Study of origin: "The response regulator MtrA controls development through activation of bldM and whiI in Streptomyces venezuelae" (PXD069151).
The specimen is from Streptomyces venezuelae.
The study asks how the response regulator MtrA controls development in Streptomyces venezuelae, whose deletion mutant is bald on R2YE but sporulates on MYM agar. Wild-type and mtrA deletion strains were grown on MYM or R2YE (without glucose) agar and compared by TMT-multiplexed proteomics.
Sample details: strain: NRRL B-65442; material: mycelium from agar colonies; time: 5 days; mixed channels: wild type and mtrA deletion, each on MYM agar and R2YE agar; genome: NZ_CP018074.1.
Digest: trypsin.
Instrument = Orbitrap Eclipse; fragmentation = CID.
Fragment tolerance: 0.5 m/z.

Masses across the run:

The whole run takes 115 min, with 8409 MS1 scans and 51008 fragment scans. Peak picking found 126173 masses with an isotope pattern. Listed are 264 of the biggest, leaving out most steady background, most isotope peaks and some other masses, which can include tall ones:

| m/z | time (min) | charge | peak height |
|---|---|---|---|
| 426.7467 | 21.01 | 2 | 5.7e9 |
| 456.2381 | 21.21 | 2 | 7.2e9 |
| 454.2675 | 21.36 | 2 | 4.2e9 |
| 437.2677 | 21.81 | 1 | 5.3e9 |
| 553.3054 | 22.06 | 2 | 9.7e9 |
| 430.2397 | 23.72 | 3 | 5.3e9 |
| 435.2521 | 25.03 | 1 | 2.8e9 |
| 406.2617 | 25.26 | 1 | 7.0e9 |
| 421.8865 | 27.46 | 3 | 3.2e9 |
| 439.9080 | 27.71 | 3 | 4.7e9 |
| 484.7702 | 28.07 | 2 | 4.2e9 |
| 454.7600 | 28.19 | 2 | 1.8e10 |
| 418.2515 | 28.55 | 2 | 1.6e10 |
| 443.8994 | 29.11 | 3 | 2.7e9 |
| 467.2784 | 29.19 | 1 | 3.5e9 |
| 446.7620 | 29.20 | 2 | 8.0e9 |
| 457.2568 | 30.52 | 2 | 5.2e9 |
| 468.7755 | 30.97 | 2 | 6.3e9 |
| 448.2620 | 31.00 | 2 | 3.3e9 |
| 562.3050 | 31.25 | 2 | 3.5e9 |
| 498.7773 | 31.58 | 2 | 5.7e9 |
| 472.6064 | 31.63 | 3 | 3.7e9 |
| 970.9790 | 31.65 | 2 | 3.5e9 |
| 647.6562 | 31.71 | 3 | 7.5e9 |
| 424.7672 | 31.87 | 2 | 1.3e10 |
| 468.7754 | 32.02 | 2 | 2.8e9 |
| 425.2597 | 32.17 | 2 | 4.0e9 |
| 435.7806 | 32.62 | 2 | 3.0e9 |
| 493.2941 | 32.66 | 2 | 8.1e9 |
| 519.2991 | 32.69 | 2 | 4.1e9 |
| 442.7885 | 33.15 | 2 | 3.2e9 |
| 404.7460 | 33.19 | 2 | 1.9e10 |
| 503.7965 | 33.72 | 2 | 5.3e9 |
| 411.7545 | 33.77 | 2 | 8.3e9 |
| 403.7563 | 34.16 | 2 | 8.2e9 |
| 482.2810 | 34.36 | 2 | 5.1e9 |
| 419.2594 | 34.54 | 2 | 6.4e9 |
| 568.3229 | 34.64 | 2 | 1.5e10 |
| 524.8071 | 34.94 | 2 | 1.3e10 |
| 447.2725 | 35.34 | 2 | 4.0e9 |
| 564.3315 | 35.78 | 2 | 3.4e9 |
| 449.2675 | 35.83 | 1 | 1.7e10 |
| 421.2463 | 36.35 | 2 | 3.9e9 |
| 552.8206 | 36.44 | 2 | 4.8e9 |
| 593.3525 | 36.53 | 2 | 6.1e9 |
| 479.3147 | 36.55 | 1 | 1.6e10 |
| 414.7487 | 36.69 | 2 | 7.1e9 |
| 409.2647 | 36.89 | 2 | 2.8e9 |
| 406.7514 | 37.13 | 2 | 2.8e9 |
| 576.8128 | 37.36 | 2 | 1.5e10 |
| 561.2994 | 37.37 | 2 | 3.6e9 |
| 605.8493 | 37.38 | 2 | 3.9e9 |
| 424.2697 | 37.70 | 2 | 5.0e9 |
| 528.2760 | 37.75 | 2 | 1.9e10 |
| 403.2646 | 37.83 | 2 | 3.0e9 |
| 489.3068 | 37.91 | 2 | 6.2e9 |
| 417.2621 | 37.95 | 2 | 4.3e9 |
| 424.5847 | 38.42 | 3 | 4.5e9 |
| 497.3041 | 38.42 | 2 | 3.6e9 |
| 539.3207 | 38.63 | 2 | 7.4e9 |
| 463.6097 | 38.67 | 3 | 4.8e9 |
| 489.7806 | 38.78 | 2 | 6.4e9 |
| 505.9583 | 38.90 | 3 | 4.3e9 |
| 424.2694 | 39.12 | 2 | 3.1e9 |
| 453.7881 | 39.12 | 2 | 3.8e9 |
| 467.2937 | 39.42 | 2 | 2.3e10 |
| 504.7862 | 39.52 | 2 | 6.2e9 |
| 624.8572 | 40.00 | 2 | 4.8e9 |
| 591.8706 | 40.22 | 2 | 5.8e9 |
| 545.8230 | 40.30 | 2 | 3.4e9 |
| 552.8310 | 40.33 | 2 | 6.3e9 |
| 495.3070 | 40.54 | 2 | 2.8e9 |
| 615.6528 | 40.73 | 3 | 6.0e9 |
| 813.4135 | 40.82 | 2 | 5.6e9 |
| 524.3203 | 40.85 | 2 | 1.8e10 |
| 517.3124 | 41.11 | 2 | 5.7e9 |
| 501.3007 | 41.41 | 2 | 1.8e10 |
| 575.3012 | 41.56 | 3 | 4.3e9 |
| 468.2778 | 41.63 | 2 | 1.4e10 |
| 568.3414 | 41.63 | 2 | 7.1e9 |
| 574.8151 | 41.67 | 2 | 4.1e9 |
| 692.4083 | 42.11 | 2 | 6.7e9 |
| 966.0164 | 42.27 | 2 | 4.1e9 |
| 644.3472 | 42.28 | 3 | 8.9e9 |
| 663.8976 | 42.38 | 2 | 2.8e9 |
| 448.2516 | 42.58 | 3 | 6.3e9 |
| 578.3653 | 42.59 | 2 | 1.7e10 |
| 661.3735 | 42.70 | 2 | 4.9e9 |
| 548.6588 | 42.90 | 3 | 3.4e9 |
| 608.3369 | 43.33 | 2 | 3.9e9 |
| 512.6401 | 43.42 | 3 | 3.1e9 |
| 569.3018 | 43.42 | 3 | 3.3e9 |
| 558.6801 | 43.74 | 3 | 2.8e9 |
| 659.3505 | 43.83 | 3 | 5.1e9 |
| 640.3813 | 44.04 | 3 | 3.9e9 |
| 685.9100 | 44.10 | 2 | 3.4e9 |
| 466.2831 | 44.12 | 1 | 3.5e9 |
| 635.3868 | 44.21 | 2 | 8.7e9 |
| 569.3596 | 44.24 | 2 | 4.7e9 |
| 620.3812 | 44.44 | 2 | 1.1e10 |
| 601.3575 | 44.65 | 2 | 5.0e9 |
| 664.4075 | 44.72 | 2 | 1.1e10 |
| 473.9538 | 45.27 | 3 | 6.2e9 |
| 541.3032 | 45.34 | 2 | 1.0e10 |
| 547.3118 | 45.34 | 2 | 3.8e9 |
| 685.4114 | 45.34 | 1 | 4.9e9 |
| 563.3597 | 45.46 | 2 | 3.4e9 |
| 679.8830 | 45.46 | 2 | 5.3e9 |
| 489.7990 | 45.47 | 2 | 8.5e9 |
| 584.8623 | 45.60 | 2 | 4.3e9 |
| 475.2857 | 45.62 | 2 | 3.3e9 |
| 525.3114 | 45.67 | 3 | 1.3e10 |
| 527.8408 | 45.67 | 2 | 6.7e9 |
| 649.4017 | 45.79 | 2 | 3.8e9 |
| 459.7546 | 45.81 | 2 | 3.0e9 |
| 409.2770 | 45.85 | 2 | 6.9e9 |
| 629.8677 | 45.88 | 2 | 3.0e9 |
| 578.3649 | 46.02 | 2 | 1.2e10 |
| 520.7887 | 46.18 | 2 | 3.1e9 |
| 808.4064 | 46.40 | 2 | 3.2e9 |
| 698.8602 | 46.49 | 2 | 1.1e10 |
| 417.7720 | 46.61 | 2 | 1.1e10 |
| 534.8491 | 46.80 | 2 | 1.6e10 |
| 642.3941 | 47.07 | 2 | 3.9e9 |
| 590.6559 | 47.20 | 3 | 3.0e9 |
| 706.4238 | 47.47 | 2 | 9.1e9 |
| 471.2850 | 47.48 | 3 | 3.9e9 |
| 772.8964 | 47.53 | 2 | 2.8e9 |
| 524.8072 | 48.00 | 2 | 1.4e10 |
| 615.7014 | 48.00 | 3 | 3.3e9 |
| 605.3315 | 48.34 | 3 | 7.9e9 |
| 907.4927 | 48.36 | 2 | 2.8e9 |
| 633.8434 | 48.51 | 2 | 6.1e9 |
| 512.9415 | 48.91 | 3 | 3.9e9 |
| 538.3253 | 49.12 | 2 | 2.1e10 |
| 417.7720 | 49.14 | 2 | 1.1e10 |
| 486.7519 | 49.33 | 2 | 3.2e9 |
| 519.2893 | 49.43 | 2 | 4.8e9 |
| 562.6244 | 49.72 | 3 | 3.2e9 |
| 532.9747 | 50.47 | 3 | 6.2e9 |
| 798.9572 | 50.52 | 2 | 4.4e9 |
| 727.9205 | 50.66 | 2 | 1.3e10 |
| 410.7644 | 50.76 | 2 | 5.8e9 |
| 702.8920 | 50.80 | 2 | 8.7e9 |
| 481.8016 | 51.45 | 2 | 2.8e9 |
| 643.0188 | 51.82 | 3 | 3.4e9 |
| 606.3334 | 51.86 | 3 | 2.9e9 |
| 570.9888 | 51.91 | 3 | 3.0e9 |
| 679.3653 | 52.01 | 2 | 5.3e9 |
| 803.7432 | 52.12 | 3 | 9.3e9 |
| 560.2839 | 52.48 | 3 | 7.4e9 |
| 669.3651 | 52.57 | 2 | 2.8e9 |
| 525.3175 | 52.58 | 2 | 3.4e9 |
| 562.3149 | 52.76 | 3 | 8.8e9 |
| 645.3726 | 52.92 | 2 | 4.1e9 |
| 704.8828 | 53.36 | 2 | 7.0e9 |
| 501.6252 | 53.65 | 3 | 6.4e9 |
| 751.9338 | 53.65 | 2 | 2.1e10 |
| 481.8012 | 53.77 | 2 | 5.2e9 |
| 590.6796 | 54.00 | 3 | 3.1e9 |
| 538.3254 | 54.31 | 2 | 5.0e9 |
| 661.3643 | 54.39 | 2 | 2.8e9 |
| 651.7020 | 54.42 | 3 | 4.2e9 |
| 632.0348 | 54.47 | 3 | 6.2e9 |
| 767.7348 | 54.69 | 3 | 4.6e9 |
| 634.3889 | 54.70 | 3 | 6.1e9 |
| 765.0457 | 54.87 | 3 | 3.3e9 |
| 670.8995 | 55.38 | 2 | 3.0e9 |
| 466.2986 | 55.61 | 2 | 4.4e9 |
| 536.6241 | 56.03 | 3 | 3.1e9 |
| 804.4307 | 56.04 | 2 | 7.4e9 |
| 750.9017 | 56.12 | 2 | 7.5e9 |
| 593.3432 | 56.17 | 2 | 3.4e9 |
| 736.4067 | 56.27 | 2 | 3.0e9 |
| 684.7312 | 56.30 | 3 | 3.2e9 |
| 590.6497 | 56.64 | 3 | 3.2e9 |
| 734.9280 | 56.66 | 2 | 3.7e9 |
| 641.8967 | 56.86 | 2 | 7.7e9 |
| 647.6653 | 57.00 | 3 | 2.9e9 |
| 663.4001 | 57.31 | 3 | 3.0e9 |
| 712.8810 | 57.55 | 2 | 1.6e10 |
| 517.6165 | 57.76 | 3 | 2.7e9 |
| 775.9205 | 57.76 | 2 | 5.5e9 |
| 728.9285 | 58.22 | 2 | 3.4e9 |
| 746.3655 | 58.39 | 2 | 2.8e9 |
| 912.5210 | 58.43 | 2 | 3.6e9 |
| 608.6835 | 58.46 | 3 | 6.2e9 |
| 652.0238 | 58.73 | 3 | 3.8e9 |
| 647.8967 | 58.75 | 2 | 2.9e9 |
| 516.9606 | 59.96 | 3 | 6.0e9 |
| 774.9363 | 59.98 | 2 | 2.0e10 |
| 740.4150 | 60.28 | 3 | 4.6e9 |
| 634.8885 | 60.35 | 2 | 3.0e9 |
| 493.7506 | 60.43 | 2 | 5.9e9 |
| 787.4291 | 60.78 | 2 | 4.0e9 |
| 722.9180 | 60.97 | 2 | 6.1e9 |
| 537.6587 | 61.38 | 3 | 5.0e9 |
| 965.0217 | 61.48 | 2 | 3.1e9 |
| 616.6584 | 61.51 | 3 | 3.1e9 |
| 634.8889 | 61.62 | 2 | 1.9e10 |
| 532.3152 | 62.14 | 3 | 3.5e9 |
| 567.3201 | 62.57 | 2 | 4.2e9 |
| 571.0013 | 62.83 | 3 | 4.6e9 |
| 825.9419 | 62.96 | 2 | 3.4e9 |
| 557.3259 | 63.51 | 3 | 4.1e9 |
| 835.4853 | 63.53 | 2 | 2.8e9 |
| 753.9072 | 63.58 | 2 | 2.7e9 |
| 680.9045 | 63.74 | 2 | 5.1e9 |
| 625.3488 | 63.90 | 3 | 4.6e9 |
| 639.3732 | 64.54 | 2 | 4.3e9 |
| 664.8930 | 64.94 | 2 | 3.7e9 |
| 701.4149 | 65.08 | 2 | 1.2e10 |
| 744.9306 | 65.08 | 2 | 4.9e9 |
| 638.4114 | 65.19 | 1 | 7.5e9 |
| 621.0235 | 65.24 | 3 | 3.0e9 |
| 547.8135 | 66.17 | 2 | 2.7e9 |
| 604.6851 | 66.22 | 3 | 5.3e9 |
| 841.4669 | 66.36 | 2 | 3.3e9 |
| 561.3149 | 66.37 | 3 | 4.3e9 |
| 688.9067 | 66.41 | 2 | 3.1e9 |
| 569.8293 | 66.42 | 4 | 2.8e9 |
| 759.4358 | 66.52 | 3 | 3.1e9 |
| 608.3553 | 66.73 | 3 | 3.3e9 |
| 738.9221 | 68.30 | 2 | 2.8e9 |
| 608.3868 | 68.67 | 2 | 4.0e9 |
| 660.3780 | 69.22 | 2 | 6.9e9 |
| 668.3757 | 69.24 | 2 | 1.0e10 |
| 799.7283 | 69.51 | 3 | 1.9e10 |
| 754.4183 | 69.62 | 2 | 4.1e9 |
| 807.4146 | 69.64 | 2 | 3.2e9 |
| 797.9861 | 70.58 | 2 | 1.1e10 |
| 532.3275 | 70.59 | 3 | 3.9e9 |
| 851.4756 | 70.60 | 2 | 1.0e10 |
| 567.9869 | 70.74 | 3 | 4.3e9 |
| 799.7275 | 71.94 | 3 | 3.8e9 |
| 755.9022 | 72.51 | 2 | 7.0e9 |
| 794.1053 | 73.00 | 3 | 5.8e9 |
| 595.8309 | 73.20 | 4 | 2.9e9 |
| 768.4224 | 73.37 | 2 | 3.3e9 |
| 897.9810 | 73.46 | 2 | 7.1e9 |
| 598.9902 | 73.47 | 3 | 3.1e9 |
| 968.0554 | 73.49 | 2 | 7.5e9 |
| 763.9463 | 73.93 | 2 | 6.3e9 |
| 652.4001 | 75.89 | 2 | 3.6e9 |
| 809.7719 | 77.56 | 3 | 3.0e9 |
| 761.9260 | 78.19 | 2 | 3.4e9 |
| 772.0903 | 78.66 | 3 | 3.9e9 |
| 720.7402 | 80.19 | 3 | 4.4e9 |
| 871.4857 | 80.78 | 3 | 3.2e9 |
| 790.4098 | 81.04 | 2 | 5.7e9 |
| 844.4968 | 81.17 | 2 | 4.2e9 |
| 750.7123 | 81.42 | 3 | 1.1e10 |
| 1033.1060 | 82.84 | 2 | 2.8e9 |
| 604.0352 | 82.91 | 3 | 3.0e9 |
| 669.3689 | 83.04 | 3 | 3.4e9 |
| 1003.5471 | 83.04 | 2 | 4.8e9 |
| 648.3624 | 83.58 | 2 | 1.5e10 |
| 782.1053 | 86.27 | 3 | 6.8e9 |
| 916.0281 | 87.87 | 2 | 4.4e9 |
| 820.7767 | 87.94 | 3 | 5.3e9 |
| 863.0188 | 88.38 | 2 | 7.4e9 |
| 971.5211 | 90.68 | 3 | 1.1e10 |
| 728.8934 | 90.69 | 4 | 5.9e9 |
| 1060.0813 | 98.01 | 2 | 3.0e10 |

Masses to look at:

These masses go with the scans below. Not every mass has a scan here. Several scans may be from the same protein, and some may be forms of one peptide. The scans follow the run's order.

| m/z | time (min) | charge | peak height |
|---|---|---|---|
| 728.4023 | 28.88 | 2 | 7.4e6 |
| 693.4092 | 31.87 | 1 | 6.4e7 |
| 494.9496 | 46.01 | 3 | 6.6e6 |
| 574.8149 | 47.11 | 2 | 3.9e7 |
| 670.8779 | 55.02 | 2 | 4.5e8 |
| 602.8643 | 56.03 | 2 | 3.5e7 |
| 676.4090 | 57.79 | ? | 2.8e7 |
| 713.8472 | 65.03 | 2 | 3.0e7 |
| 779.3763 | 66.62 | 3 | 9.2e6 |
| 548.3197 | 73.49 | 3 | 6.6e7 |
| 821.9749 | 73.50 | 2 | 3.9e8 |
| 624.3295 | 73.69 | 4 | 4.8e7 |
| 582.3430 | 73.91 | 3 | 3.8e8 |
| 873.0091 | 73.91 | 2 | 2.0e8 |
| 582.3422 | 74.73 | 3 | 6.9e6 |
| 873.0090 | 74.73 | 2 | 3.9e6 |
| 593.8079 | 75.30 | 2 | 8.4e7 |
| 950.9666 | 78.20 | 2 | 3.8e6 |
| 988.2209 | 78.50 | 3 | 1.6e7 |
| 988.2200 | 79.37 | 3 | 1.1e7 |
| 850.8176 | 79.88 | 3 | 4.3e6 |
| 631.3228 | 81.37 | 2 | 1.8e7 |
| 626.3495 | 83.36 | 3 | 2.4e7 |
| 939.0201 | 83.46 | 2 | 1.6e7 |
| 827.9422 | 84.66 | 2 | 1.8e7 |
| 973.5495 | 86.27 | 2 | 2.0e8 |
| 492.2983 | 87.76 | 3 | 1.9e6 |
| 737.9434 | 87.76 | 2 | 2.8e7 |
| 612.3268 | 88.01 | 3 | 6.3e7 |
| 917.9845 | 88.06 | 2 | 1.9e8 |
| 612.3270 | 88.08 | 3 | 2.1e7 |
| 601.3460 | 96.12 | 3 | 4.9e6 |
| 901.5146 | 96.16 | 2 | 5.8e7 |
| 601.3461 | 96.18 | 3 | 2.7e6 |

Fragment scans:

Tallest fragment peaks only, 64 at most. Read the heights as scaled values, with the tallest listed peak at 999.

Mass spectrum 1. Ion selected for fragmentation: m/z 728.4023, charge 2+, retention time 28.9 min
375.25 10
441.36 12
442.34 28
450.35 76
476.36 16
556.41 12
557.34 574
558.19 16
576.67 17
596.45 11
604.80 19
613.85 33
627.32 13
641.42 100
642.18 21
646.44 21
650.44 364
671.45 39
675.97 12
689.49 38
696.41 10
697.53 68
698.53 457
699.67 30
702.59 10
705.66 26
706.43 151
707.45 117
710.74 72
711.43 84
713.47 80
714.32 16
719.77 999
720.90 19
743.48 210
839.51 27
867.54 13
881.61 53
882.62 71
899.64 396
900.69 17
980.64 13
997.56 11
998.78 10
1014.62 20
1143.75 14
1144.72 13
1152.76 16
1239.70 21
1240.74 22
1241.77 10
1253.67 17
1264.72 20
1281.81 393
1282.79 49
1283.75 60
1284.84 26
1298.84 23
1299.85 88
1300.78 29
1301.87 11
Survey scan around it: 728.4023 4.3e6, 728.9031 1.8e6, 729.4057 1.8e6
Peak labels:
375.25,y3 +AER
476.36,y4 +T
646.44,y6 +GL
743.48,y7 +P
899.64,y8 +R
450.35,y8++
442.34,b1 +[TMTpro]-H
557.34,b2 +D
713.47,b3 +R
867.54,b5 +PG
980.64,b6 +L
1281.81,b9 +TAE
641.42,b9++
881.61,y8-H2O
882.62,y8-NH3
839.51,a5
719.77,precursor-H2O++
558.19,b2 iso1
714.32,b3 iso1
900.69,y8 iso1
1282.79,b9 iso1
Suggested sequence: [TMTpro]-HDRPGLTAER
Match confidence: 0.99

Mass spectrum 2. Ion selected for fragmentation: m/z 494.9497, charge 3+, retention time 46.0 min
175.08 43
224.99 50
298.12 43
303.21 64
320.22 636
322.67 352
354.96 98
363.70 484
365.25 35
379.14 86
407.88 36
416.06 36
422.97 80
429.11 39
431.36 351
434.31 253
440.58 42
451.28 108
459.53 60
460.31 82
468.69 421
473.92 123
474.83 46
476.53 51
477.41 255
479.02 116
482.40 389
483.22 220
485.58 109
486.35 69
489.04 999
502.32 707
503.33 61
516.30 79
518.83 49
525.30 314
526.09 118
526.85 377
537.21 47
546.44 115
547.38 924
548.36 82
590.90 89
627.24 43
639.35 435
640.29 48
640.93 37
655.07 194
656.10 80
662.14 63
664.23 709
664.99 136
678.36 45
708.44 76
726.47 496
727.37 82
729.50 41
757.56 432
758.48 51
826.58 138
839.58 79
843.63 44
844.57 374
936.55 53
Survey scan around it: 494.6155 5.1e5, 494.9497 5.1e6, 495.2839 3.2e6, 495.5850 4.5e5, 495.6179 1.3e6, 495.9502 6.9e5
Peak labels:
175.08,y1 +R
303.21,y2 +Q
431.36,y3 +Q
502.32,y4 +A
639.35,y5 +H
320.22,y5++
726.47,y6 +S
363.70,y6++
839.58,y7 +L
936.55,y8 +P
468.69,y8++
525.30,y9++ +L
434.31,b1 +[TMTpro]-E
547.38,b2 +L
757.56,b4 +PL
844.57,b5 +S
422.97,b5++
526.85,b7++ +HA
590.90,b8++ +Q
655.07,b9++ +Q
708.44,y6-H2O
354.96,y6-H2O++
826.58,b5-H2O
482.40,b6-H2O++
729.50,a4
489.04,precursor-H2O+++
503.33,y4 iso1
548.36,b2 iso1
640.29,y5 iso1
727.37,y6 iso1
758.48,b4 iso1
Suggested sequence: [TMTpro]-ELPLSHAQQR
Match confidence: 0.99

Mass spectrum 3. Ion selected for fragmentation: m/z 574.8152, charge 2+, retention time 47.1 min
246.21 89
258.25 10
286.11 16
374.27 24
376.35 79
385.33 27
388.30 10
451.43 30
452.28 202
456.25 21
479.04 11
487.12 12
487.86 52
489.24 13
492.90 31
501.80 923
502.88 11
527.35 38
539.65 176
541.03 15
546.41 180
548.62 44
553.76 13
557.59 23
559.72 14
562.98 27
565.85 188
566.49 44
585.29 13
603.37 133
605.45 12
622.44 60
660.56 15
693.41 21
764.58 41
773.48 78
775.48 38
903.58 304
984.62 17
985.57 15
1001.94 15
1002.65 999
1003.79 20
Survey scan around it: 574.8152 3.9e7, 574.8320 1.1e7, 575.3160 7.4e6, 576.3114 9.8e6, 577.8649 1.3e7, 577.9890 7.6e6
Peak labels:
246.21,y2 +VQ
374.27,y3 +Q
603.37,y6 +GGD
773.48,y8 +GI
376.35,b1 +[TMTpro]-A
775.48,b6
903.58,b7 +Q
1002.65,b8 +V
546.41,b3 or y5
565.85,precursor-H2O++
1003.79,b8 iso1
Suggested sequence: [TMTpro]-AGIGGDQVQ
Match confidence: 0.99

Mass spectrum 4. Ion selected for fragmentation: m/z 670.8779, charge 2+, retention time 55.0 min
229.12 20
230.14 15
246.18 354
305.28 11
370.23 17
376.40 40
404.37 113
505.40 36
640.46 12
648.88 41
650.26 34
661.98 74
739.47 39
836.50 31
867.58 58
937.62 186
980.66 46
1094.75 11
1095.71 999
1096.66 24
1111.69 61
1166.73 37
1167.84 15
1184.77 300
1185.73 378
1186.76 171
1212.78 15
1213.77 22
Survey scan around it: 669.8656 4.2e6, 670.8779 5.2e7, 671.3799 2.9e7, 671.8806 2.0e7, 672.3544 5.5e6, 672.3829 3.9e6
Peak labels:
246.18,y2 +AR
836.50,y7
937.62,y8 +T
404.37,b1 +[TMTpro]-V
505.40,b2 +T
739.47,b4 +YA
867.58,b5 +Q
980.66,b6 +L
1095.71,b7 +D
1166.73,b8 +A
376.40,a1
640.46,a3
661.98,precursor-H2O++
1096.66,b7 iso1
1167.84,b8 iso1
Suggested sequence: [TMTpro]-VTYAQLDAR
Match confidence: 0.99

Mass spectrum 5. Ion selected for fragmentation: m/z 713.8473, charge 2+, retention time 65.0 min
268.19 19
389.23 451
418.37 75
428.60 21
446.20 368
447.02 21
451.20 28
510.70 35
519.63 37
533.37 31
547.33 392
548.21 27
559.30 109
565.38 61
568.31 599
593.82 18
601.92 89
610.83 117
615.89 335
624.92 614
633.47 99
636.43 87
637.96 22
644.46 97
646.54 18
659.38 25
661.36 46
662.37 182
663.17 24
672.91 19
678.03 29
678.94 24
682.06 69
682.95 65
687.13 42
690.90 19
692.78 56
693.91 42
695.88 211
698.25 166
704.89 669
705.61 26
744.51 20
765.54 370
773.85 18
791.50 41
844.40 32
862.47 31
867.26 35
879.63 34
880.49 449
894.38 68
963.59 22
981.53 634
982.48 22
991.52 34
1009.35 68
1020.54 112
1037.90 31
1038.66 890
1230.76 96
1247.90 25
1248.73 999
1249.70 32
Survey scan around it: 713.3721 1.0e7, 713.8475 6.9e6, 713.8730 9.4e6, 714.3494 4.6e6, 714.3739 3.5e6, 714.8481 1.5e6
Peak labels:
389.23,y3 +PLC[Carbamidomethyl]
446.20,y4 +G
547.33,y5 +T
662.37,y6 +D
791.50,y7 +E
418.37,b1 +[TMTpro]-L
565.38,b2 +M[Oxidation]
636.43,b3 +A
765.54,b4 +E
880.49,b5 +D
981.53,b6 +T
1038.66,b7 +G
1248.73,b9 +PL
844.40,y8-H2O
991.52,y9-H2O
963.59,b6-H2O
1020.54,b7-H2O
1230.76,b9-H2O
704.89,precursor-H2O++
447.02,y4 iso1
548.21,y5 iso1
982.48,b6 iso1
1249.70,b9 iso1
Suggested sequence: [TMTpro]-LM[Oxidation]AEDTGPLC[Carbamidomethyl]
Match confidence: 0.99

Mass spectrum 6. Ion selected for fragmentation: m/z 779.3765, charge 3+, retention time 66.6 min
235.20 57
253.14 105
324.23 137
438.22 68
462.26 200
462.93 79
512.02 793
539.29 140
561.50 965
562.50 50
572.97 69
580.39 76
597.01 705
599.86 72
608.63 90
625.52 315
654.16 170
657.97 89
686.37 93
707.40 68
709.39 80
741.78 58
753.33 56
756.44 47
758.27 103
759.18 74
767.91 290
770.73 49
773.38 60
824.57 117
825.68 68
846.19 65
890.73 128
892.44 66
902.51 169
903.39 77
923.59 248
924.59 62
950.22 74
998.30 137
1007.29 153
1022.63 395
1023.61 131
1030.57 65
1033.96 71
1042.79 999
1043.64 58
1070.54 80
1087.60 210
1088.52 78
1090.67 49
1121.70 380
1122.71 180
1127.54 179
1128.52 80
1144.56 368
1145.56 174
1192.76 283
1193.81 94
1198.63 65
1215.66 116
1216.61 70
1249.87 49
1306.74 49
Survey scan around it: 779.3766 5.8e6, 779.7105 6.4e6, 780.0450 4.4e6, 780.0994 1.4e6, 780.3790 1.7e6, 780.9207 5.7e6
Peak labels:
253.14,y2 +PH
324.23,y3 +A
438.22,y4 +N
539.29,y5 +T
686.37,y6 +M[Oxidation]
773.38,y7 +S
902.51,y8 +E
1030.57,y9 +Q
1087.60,y10 +G
1144.56,y11 +G
572.97,y11++
1215.66,y12 +A
608.63,y12++
657.97,y13++ +V
707.40,y14++ +V
709.39,b4
824.57,b5 +D
923.59,b6 +V
1022.63,b7 +V
512.02,b7++
1121.70,b8 +V
561.50,b8++
1192.76,b9 +A
597.01,b9++
1249.87,b10 +G
625.52,b10++
1306.74,b11 +G
654.16,b11++
950.22,b16++
1007.29,b17++ +N
1042.79,b18++ +A
235.20,y2-H2O
756.44,y7-NH3
1070.54,y10-NH3
1127.54,y11-NH3
1198.63,y12-NH3
890.73,b15-H2O++
998.30,b17-H2O++
825.68,b5 iso1
903.39,y8 iso1
924.59,b6 iso1
1023.61,b7 iso1
1088.52,y10 iso1
1122.71,b8 iso1
1128.52,y11-NH3 iso1
1145.56,y11 iso1
1193.81,b9 iso1
1216.61,y12 iso1
Suggested sequence: [TMTpro]-AGEFDVVVAGGQESM[Oxidation]TNAPH
Match confidence: 0.99

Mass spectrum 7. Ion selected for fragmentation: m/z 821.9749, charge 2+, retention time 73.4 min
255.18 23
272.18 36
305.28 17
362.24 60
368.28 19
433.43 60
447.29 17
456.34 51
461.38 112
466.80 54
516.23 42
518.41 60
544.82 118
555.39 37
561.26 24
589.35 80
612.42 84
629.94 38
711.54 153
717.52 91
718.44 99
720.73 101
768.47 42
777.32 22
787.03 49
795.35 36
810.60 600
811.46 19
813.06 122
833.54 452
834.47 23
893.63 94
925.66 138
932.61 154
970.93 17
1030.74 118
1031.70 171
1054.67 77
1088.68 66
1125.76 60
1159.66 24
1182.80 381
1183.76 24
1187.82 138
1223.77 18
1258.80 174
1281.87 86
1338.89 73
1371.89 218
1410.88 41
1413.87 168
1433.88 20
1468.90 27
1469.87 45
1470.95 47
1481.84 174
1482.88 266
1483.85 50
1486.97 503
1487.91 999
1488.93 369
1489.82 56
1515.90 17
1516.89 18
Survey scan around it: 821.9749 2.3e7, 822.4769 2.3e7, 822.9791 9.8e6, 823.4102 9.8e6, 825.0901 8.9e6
Peak labels:
272.18,y2 +PR
456.34,y4 +AL
555.39,y5 +V
612.42,y6 +G
711.54,y7 +V
810.60,y8 +V
925.66,y9 +D
1054.67,y10 +E
1125.76,y11 +A
1182.80,y12 +G
1281.87,y13 +V
362.24,b1 +[TMTpro]-G
461.38,b2 +V
518.41,b3 +G
589.35,b4 +A
718.44,b5 +E
833.54,b6 +D
932.61,b7 +V
1031.70,b8 +V
1088.68,b9 +G
1187.82,b10 +V
1258.80,b11 +A
1371.89,b12 +L
1468.90,b13 +P
255.18,y2-NH3
433.43,a2
813.06,precursor-H2O++
811.46,y8 iso1
834.47,b6 iso1
1183.76,y12 iso1
Suggested sequence: [TMTpro]-GVGAEDVVGVALPR
Match confidence: 0.99

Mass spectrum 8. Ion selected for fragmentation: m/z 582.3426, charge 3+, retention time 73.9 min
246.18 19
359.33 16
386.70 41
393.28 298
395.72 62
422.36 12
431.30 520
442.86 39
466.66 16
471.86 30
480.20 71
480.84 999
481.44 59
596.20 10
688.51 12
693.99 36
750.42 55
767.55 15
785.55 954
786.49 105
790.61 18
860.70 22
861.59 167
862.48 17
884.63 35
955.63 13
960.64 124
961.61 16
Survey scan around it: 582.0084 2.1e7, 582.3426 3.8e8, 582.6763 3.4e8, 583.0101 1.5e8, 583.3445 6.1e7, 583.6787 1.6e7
Peak labels:
359.33,y3 +IAR
688.51,y6 +SEL
785.55,y7 +P
393.28,y7++
884.63,y8 +V
442.86,y8++
955.63,y9 +A
861.59,b6
431.30,b6++
960.64,b7 +V
480.84,b7++
693.99,b11++
750.42,b12++ +I
471.86,b7-H2O++
786.49,y7 iso1
862.48,b6 iso1
961.61,b7 iso1
Suggested sequence: [TMTpro]-VVGTEAVPSELIAR
Match confidence: 0.99

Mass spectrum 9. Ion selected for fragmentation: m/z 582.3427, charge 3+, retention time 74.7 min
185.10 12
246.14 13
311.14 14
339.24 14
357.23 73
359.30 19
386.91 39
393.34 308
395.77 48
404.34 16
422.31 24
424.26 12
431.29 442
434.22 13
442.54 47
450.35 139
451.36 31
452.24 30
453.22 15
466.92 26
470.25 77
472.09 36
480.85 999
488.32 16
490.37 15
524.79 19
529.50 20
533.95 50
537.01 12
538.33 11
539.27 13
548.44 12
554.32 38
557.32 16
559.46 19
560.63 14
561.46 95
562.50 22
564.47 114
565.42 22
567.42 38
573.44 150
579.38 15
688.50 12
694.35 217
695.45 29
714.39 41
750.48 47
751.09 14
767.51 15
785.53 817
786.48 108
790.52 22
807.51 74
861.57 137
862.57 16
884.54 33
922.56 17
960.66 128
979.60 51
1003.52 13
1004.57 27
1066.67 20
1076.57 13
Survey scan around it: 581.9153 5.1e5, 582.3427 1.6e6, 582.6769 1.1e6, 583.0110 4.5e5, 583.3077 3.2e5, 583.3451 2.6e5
Same precursor as scan 8. Recurring here: that scan's b6++, b7, b7++, b11++, b12++, y7, y7++ and y8.
Peak labels:
785.53,y7
393.34,y7++
884.54,y8 +V
790.52,b5
861.57,b6 +A
431.29,b6++
960.66,b7 +V
480.85,b7++
694.35,b11++
750.48,b12++ +I
1066.67,y10-H2O
533.95,y10-H2O++
786.48,y7 iso1
862.57,b6 iso1
Suggested sequence: [TMTpro]-VVGTEAVPSELIAR
Match confidence: 0.99

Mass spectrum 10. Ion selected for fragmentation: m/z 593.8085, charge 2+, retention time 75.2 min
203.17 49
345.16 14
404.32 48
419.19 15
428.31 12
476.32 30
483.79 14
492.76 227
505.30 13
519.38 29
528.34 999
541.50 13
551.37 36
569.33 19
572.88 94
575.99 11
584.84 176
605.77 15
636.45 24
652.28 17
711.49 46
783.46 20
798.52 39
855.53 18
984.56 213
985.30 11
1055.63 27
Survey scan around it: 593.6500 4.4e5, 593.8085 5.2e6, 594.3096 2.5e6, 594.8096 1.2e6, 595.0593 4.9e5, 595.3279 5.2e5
Peak labels:
203.17,y2 +AL
476.32,y5 +SGE
636.45,y6 +C[Carbamidomethyl]
783.46,y7 +F
404.32,b1 +[TMTpro]-V
551.37,b2 +F
711.49,b3 +C[Carbamidomethyl]
798.52,b4 +S
855.53,b5 +G
984.56,b6 +E
1055.63,b7 +A
584.84,precursor-H2O++
Suggested sequence: [TMTpro]-VFC[Carbamidomethyl]SGEAL
Match confidence: 0.99

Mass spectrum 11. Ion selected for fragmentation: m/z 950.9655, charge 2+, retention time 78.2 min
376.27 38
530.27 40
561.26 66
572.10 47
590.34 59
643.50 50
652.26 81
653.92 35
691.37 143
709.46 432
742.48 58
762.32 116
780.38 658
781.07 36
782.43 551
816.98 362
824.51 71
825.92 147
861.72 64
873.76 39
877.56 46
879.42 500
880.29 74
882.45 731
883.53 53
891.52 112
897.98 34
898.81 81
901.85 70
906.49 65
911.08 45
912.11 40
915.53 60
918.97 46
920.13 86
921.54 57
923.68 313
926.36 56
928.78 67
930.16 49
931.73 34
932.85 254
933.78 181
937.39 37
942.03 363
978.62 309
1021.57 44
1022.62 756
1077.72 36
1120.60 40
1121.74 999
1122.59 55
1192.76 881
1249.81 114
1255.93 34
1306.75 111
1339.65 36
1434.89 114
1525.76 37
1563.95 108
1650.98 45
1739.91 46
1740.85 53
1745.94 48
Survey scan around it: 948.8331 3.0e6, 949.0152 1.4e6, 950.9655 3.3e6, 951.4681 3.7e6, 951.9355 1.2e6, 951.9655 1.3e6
Relative to scan 6, this peptide measures about 435.19 Da lighter. The peaks in common include that scan's b5, b6, b7, b8, b10 and b11. Shifted by that mass: that scan's y10 to 652.26 (y6 here), y12 to 780.38 (y8 here).
Peak labels:
652.26,y6
780.38,y8 +AG
879.42,y9 +V
978.62,y10 +V
1077.72,y11 +V
1339.65,y13 +FD
1525.76,y15 +GE
376.27,b1 +[TMTpro]-A
824.51,b5
923.68,b6 +V
1022.62,b7 +V
1121.74,b8 +V
1249.81,b10 +AG
1306.75,b11 +G
1434.89,b12 +Q
1563.95,b13 +E
1650.98,b14 +S
691.37,y7-H2O
709.46,b4 or y7
1192.76,y12 or b9
942.03,precursor-H2O++
880.29,y9 iso1
1122.59,b8 iso1
Suggested sequence: [TMTpro]-AGEFDVVVAGGQESMT
Match confidence: 0.99

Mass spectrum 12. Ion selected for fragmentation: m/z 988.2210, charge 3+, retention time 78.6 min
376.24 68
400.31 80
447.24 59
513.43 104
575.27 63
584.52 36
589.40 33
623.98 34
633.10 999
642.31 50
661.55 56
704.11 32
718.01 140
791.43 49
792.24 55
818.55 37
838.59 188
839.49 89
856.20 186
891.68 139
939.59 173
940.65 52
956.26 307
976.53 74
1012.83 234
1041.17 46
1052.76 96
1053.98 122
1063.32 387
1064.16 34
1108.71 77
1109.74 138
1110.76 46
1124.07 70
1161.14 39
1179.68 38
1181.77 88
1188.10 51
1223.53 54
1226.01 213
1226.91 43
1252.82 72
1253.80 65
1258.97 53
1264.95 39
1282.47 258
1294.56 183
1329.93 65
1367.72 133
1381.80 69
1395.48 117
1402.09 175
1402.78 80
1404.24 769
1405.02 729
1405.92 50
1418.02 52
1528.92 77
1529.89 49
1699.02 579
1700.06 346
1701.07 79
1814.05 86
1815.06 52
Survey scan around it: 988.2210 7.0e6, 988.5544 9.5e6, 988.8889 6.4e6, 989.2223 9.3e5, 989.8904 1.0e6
Peak labels:
400.31,y3 +PQR
513.43,y4 +I
642.31,y5 +E
838.59,y7 +PV
939.59,y8 +T
1052.76,y9 +I
1181.77,y10 +E
1252.82,y11 +A
1381.80,y12 +E
1528.92,y13 +F
1699.02,y15 +GI
1814.05,y16 +N[Deamidated]
1223.53,y19++ +AQK[TMTpro]
1258.97,y20++ +A
1294.56,y21++ +A
376.24,b1 +[TMTpro]-A
447.24,b2 +A
589.40,b4 +AA
1264.95,b7 +QK[TMTpro]N[Deamidated]
633.10,b7++
661.55,b8++ +G
718.01,b9++ +I
856.20,b11++ +FE
891.68,b12++ +A
956.26,b13++ +E
1012.83,b14++ +I
1063.32,b15++ +T
1226.01,b18++ +PVE
1282.47,b19++ +I
1418.02,b9-NH3
839.49,y7 iso1
940.65,y8 iso1
1253.80,y11 iso1
1529.89,y13 iso1
1700.06,y15 iso1
1815.06,y16 iso1
Suggested sequence: [TMTpro]-AAAAQK[TMTpro]N[Deamidated]GIFEAEITPVEIPQR
Match confidence: 0.50
Competing matches: [TMTpro]-AAAAQK[TMTpro]N[Deamidated]GLFEAEITPVEIPQR, probability 0.50

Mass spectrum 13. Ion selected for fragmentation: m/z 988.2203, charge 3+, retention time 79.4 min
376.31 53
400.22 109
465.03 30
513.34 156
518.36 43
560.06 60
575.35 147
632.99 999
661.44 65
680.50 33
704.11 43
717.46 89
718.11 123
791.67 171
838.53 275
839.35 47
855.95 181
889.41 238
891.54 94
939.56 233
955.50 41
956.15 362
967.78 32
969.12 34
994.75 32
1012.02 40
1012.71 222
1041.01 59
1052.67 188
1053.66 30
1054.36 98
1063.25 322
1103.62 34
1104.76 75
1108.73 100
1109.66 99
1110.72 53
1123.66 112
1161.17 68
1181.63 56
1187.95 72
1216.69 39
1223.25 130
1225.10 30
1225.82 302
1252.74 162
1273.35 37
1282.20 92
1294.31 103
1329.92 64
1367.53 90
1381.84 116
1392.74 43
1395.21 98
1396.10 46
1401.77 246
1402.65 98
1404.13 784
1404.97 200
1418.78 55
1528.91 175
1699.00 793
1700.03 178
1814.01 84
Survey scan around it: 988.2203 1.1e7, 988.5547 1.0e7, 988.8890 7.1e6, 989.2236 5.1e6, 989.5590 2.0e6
Peak labels:
400.22,y3 +PQR
513.34,y4 +I
838.53,y7 +PVE
939.56,y8 +T
1052.67,y9 +I
1181.63,y10 +E
1252.74,y11 +A
1381.84,y12 +E
1528.91,y13 +F
1699.00,y15 +GI
1814.01,y16 +N[Deamidated]
1123.66,y17++ +K[TMTpro]
1187.95,y18++ +Q
1223.25,y19++ +A
1294.31,y21++ +AA
376.31,b1 +[TMTpro]-A
518.36,b3 +AA
717.46,b5 +AQ
575.35,b6++ +K[TMTpro]
632.99,b7++ +N[Deamidated]
661.44,b8++ +G
718.11,b9++ +I
791.67,b10++ +F
855.95,b11++ +E
891.54,b12++ +A
956.15,b13++ +E
1012.71,b14++ +I
1063.25,b15++ +T
1161.17,b17++ +PV
1225.82,b18++ +E
1282.20,b19++ +I
1395.21,b21++ +PQ
1054.36,b15-H2O++
1216.69,b18-H2O++
1273.35,b19-H2O++
839.35,y7 iso1
1053.66,y9 iso1
1700.03,y15 iso1
Suggested sequence: [TMTpro]-AAAAQK[TMTpro]N[Deamidated]GIFEAEITPVEIPQR
Match confidence: 0.50
Competing matches: [TMTpro]-AAAAQK[TMTpro]N[Deamidated]GLFEAEITPVEIPQR, probability 0.50

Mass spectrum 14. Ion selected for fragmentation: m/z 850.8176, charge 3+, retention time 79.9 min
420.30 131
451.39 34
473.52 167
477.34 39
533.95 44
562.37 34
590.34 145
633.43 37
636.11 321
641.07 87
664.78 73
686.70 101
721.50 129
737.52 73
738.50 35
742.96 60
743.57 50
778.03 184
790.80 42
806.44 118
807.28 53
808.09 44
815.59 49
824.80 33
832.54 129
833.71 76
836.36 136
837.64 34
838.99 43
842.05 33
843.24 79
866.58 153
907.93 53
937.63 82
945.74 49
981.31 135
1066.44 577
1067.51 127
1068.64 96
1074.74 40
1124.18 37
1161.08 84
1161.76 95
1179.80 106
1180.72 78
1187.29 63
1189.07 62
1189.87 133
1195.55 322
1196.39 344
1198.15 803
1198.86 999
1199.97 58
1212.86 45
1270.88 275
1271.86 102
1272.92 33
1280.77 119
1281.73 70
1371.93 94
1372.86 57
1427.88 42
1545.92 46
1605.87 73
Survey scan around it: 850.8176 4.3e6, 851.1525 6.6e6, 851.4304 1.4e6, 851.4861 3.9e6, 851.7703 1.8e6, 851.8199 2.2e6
Peak labels:
451.39,y1 +K[TMTpro]
832.54,y4 +PQR
945.74,y5 +I
473.52,y5++
1074.74,y6 +E
1270.88,y8 +PV
636.11,y8++
1371.93,y9 +T
686.70,y9++
742.96,y10++ +I
843.24,y12++ +AE
907.93,y13++ +E
981.31,y14++ +F
420.30,b1 +[TMTpro]-N[Deamidated]
477.34,b2 +G
737.52,b4 +IF
866.58,b5 +E
937.63,b6 +A
1179.80,b8 +EI
1280.77,b9 +T
641.07,b9++
1605.87,b12 +PVE
815.59,y4-NH3
1161.76,b8-H2O
590.34,b3 or b8++
1066.44,y16++ or b7
738.50,b4 iso1
833.71,y4 iso1
1180.72,b8 iso1
1271.86,y8 iso1
1281.73,b9 iso1
1372.86,y9 iso1
Suggested sequence: [TMTpro]-N[Deamidated]GIFEAEITPVEIPQRK[TMTpro]
Match confidence: 0.50
Competing matches: [TMTpro]-N[Deamidated]GLFEAEITPVEIPQRK[TMTpro], probability 0.50

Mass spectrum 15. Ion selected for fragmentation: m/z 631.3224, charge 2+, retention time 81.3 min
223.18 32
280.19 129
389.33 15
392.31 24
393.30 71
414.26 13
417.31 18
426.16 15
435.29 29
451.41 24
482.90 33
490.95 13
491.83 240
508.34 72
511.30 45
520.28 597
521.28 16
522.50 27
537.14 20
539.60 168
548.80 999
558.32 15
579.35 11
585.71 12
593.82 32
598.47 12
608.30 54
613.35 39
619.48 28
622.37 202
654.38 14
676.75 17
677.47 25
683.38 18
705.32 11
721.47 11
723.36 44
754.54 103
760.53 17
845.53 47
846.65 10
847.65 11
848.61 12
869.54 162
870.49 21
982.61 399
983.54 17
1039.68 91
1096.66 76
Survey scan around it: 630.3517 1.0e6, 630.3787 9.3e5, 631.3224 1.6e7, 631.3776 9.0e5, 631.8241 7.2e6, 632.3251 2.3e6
Peak labels:
223.18,y2 +GF
280.19,y3 +G
393.30,y4 +L
508.34,y5 +D
723.36,y8 +SGA
392.31,b1 +[TMTpro]-S
539.60,b2 +F
754.54,b5 +SGA
869.54,b6 +D
982.61,b7 +L
1039.68,b8 +G
1096.66,b9 +G
608.30,b3-H2O
511.30,a2
622.37,precursor-H2O++
983.54,b7 iso1
Suggested sequence: [TMTpro]-SFSGADLGGF
Match confidence: 0.99

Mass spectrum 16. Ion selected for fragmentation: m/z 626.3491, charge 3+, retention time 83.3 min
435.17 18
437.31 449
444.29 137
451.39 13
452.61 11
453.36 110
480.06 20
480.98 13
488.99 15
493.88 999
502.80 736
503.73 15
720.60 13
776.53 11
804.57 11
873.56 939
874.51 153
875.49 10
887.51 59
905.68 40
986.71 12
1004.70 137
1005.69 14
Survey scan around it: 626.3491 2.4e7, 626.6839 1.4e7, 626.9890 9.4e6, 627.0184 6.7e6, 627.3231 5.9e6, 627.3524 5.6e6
Peak labels:
873.56,y7
437.31,y7++
905.68,b6
453.36,b6++
1004.70,b7 +V
502.80,b7++
887.51,b6-H2O
493.88,b7-H2O++
874.51,y7 iso1
1005.69,b7 iso1
Suggested sequence: [TMTpro]-LVGTETVPPDLFER
Match confidence: 0.90

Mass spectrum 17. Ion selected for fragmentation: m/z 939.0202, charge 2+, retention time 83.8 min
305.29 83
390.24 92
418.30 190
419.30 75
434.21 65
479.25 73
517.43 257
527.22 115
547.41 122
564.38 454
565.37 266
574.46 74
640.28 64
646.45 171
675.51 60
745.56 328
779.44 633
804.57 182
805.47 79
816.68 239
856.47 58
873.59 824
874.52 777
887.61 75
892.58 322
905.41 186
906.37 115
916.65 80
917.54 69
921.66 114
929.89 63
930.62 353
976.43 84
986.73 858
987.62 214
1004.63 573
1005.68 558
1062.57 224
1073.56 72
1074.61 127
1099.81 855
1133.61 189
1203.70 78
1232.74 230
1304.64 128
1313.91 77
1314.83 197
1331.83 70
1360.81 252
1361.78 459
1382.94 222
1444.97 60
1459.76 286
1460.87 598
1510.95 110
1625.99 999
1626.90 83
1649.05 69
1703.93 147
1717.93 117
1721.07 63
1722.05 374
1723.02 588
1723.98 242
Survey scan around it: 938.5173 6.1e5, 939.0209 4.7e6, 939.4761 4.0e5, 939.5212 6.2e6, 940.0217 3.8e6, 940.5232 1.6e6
Peak labels:
564.38,y4
873.59,y7 +PPD
1073.56,y9 +TV
1360.81,y12 +GTE
1459.76,y13 +V
418.30,b1 +[TMTpro]-L
517.43,b2 +V
574.46,b3 +G
675.51,b4 +T
804.57,b5 +E
1004.63,b7 +TV
1313.91,b10 +PPD
434.21,y3-NH3
547.41,y4-NH3
856.47,y7-NH3
887.61,b6-H2O
986.73,b7-H2O
390.24,a1
419.30,b1 iso1
805.47,b5 iso1
987.62,b7-H2O iso1
Suggested sequence: [TMTpro]-LVGTETVPPDLFER
Match confidence: 0.99

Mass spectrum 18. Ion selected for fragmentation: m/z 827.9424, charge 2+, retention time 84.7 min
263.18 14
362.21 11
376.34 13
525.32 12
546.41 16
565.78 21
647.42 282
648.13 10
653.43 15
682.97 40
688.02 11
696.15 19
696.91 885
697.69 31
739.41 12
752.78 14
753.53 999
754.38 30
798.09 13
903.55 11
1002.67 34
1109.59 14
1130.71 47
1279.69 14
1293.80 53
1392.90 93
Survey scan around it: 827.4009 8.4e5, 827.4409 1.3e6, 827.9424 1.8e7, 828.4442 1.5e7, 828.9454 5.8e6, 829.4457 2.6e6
Relative to scan 3, the neutral mass is about 506.25 Da heavier. The peaks in common include scan 3's b1, b7 and b8.
Peak labels:
263.18,y2 +IM
525.32,y4 +YV
653.43,y5 +Q
376.34,b1 +[TMTpro]-A
546.41,b3 +GI
903.55,b7
1002.67,b8 +V
1130.71,b9 +Q
1293.80,b10 +Y
647.42,b10++
1392.90,b11 +V
Suggested sequence: [TMTpro]-AGIGGDQVQYVIM
Match confidence: 0.90

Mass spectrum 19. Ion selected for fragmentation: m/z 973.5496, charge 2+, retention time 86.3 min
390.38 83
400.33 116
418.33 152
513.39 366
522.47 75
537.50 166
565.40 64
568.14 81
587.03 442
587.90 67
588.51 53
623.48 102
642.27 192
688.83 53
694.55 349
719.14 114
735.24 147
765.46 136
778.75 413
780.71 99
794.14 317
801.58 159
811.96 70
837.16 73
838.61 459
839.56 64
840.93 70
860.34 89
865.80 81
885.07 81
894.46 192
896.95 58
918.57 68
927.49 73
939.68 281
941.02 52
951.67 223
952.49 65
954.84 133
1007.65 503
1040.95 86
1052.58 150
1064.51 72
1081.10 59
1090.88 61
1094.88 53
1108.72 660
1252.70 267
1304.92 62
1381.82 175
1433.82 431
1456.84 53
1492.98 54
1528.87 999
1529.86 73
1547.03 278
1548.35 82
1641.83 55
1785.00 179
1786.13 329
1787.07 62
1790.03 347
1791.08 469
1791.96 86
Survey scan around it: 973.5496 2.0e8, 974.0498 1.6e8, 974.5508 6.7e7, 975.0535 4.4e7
Peak labels:
400.33,y3 +PQR
513.39,y4 +I
642.27,y5 +E
838.61,y7 +PV
939.68,y8 +T
1052.58,y9 +I
1252.70,y11 +AE
1381.82,y12 +E
1528.87,y13 +F
418.33,b1 +[TMTpro]-I
565.40,b2 +F
694.55,b3 +E
765.46,b4 +A
894.46,b5 +E
1007.65,b6 +I
1108.72,b7 +T
1304.92,b9 +PV
1433.82,b10 +E
1547.03,b11 +I
390.38,a1
537.50,a2
839.56,y7 iso1
1529.86,y13 iso1
Suggested sequence: [TMTpro]-IFEAEITPVEIPQR
Match confidence: 0.50
Competing matches: [TMTpro]-LFEAEITPVEIPQR, probability 0.50

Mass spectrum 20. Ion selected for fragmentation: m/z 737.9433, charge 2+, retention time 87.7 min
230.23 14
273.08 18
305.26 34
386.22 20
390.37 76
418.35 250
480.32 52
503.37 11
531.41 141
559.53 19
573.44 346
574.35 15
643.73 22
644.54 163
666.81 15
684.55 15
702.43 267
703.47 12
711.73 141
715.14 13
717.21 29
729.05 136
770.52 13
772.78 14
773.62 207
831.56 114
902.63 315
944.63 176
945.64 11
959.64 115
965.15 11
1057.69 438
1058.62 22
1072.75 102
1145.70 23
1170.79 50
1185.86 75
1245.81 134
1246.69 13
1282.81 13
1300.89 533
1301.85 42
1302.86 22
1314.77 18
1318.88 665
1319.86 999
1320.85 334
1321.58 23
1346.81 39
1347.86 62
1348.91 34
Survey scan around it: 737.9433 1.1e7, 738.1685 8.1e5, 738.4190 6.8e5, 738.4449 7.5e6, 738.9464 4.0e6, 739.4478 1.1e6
Peak labels:
573.44,y5
702.43,y6 +E
831.56,y7 +E
944.63,y8 +I
1057.69,y9 +L
418.35,b1 +[TMTpro]-L
531.41,b2 +L
644.54,b3 +I
773.62,b4 +E
902.63,b5 +E
959.64,b6 +G
1072.75,b7 +L
1185.86,b8 +L
1300.89,b9 +D
1282.81,b9-H2O
390.37,a1
729.05,precursor-H2O++
574.35,y5 iso1
703.47,y6 iso1
945.64,y8 iso1
1058.62,y9 iso1
1301.85,b9 iso1
Suggested sequence: [TMTpro]-LLIEEGLLDR
Match confidence: 0.99

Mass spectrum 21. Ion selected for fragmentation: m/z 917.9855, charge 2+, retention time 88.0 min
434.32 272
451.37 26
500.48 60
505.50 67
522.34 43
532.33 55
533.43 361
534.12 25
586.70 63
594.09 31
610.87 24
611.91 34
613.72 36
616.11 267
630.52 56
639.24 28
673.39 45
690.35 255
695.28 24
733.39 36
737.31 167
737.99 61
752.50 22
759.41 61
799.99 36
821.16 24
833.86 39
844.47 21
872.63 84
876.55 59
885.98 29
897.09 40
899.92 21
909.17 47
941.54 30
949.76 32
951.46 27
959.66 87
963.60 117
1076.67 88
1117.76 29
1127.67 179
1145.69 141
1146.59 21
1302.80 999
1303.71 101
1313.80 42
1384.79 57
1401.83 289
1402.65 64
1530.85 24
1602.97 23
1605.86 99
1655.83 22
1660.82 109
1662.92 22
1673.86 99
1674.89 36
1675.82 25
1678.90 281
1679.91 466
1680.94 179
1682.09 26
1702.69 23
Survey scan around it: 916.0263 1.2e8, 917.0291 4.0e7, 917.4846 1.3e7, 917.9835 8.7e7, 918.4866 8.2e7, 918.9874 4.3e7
Peak labels:
451.37,y3 +FER
522.34,y4 +A
690.35,y6 +PA
876.55,y7 +W
963.60,y8 +S
1076.67,y9 +L
1302.80,y11 +PE
1401.83,y12 +V
434.32,b1 +[TMTpro]-E
533.43,b2 +V
630.52,b3 +P
759.41,b4 +E
872.63,b5 +L
959.66,b6 +S
1145.69,b7 +W
1313.80,b9 +PA
1660.82,b12 +AFE
673.39,y6-NH3
941.54,b6-H2O
1127.67,b7-H2O
505.50,a2
1117.76,a7
909.17,precursor-H2O++
1146.59,b7 iso1
1303.71,y11 iso1
1402.65,y12 iso1
Suggested sequence: [TMTpro]-EVPELSWPAAFER
Match confidence: 0.99

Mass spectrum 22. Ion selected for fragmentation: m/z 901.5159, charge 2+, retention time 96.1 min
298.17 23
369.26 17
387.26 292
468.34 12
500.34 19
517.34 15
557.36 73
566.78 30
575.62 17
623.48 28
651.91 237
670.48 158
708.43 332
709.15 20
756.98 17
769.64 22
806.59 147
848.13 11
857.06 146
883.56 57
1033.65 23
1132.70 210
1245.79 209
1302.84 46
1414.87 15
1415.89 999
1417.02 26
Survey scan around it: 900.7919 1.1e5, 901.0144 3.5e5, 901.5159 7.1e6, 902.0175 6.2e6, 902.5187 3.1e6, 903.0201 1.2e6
Peak labels:
387.26,y4
500.34,y5 +L
557.36,y6 +G
670.48,y7 +L
769.64,y8 +V
1033.65,b7
1132.70,b8 +V
1245.79,b9 +L
1302.84,b10 +G
1415.89,b11 +L
369.26,y4-H2O
1417.02,b11 iso1
Suggested sequence: [TMTpro]-VSGEQDLVLGLPVTA
Match confidence: 0.90

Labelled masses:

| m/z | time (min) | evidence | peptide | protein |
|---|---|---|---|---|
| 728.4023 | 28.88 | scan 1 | [TMTpro]-HDRPGLTAER | a variant or close relative of Non-ribosomal peptide synthetase (A0A5P2B0C8) |
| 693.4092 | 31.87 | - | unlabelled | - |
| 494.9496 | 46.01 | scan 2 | [TMTpro]-ELPLSHAQQR | Non-ribosomal peptide synthetase (A0A5P2B0C8) |
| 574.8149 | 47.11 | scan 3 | [TMTpro]-AGIGGDQVQ | Probable acetyl-CoA acetyltransferase (A0A5P2APK8) |
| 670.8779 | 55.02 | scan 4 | [TMTpro]-VTYAQLDAR | Non-ribosomal peptide synthetase (A0A5P2B0C8) |
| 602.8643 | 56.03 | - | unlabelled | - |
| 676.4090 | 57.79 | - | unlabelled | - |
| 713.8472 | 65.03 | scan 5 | [TMTpro]-LM[Oxidation]AEDTGPLC[Carbamidomethyl] | Non-ribosomal peptide synthetase (A0A5P2B0C8) |
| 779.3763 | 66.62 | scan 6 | [TMTpro]-AGEFDVVVAGGQESM[Oxidation]TNAPH | Probable acetyl-CoA acetyltransferase (A0A5P2APK8) |
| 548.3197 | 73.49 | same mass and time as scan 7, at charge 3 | [TMTpro]-GVGAEDVVGVALPR | Non-ribosomal peptide synthetase (A0A5P2B0C8) |
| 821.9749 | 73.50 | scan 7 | [TMTpro]-GVGAEDVVGVALPR | Non-ribosomal peptide synthetase (A0A5P2B0C8) |
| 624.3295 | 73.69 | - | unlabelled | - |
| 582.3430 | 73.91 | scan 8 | [TMTpro]-VVGTEAVPSELIAR | a variant or close relative of Non-ribosomal peptide synthetase (A0A5P2B0C8) |
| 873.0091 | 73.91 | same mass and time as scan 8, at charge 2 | [TMTpro]-VVGTEAVPSELIAR | a variant or close relative of Non-ribosomal peptide synthetase (A0A5P2B0C8) |
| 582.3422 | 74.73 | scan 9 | [TMTpro]-VVGTEAVPSELIAR | a variant or close relative of Non-ribosomal peptide synthetase (A0A5P2B0C8) |
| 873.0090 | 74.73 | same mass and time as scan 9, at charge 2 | [TMTpro]-VVGTEAVPSELIAR | a variant or close relative of Non-ribosomal peptide synthetase (A0A5P2B0C8) |
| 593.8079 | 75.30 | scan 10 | [TMTpro]-VFC[Carbamidomethyl]SGEAL | Non-ribosomal peptide synthetase (A0A5P2B0C8) |
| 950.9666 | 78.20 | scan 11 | [TMTpro]-AGEFDVVVAGGQESMT | Probable acetyl-CoA acetyltransferase (A0A5P2APK8) |
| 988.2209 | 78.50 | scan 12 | [TMTpro]-AAAAQK[TMTpro]N[Deamidated]GIFEAEITPVEIPQR (I or L uncertain) | Probable acetyl-CoA acetyltransferase (A0A5P2APK8) |
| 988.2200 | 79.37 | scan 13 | [TMTpro]-AAAAQK[TMTpro]N[Deamidated]GIFEAEITPVEIPQR (I or L uncertain) | Probable acetyl-CoA acetyltransferase (A0A5P2APK8) |
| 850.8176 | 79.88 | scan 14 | [TMTpro]-N[Deamidated]GIFEAEITPVEIPQRK[TMTpro] (I or L uncertain) | Probable acetyl-CoA acetyltransferase (A0A5P2APK8) |
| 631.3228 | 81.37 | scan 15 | [TMTpro]-SFSGADLGGF | Probable acetyl-CoA acetyltransferase (A0A5P2APK8) |
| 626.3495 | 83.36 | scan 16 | [TMTpro]-LVGTETVPPDLFER | Non-ribosomal peptide synthetase (A0A5P2B0C8) |
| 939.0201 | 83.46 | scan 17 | [TMTpro]-LVGTETVPPDLFER | Non-ribosomal peptide synthetase (A0A5P2B0C8) |
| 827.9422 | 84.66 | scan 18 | [TMTpro]-AGIGGDQVQYVIM | Probable acetyl-CoA acetyltransferase (A0A5P2APK8) |
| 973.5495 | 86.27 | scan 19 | [TMTpro]-IFEAEITPVEIPQR (I or L uncertain) | Probable acetyl-CoA acetyltransferase (A0A5P2APK8) |
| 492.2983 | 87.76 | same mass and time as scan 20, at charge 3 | [TMTpro]-LLIEEGLLDR | Non-ribosomal peptide synthetase (A0A5P2B0C8) |
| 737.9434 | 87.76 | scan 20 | [TMTpro]-LLIEEGLLDR | Non-ribosomal peptide synthetase (A0A5P2B0C8) |
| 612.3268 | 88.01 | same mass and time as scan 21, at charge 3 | [TMTpro]-EVPELSWPAAFER | Non-ribosomal peptide synthetase (A0A5P2B0C8) |
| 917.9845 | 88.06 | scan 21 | [TMTpro]-EVPELSWPAAFER | Non-ribosomal peptide synthetase (A0A5P2B0C8) |
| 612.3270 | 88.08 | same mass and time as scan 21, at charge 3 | [TMTpro]-EVPELSWPAAFER | Non-ribosomal peptide synthetase (A0A5P2B0C8) |
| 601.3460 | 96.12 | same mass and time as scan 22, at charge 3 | [TMTpro]-VSGEQDLVLGLPVTA | Non-ribosomal peptide synthetase (A0A5P2B0C8) |
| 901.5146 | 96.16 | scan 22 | [TMTpro]-VSGEQDLVLGLPVTA | Non-ribosomal peptide synthetase (A0A5P2B0C8) |
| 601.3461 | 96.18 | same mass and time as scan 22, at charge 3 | [TMTpro]-VSGEQDLVLGLPVTA | Non-ribosomal peptide synthetase (A0A5P2B0C8) |

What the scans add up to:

- Scans 1, 2, 4, 5, 7, 8, 9, 10, 16, 17, 20, 21 and 22: 11 peptides of Non-ribosomal peptide synthetase (DEJ46_35310, A0A5P2B0C8) or of its close relatives.
- Scans 3, 6, 11, 12, 13, 14, 15, 18 and 19: 8 peptides of Probable acetyl-CoA acetyltransferase (DEJ46_12185, A0A5P2APK8). These scans cover residues 28-37, 46-58, 109-128 and 191-213 of its 402 residues.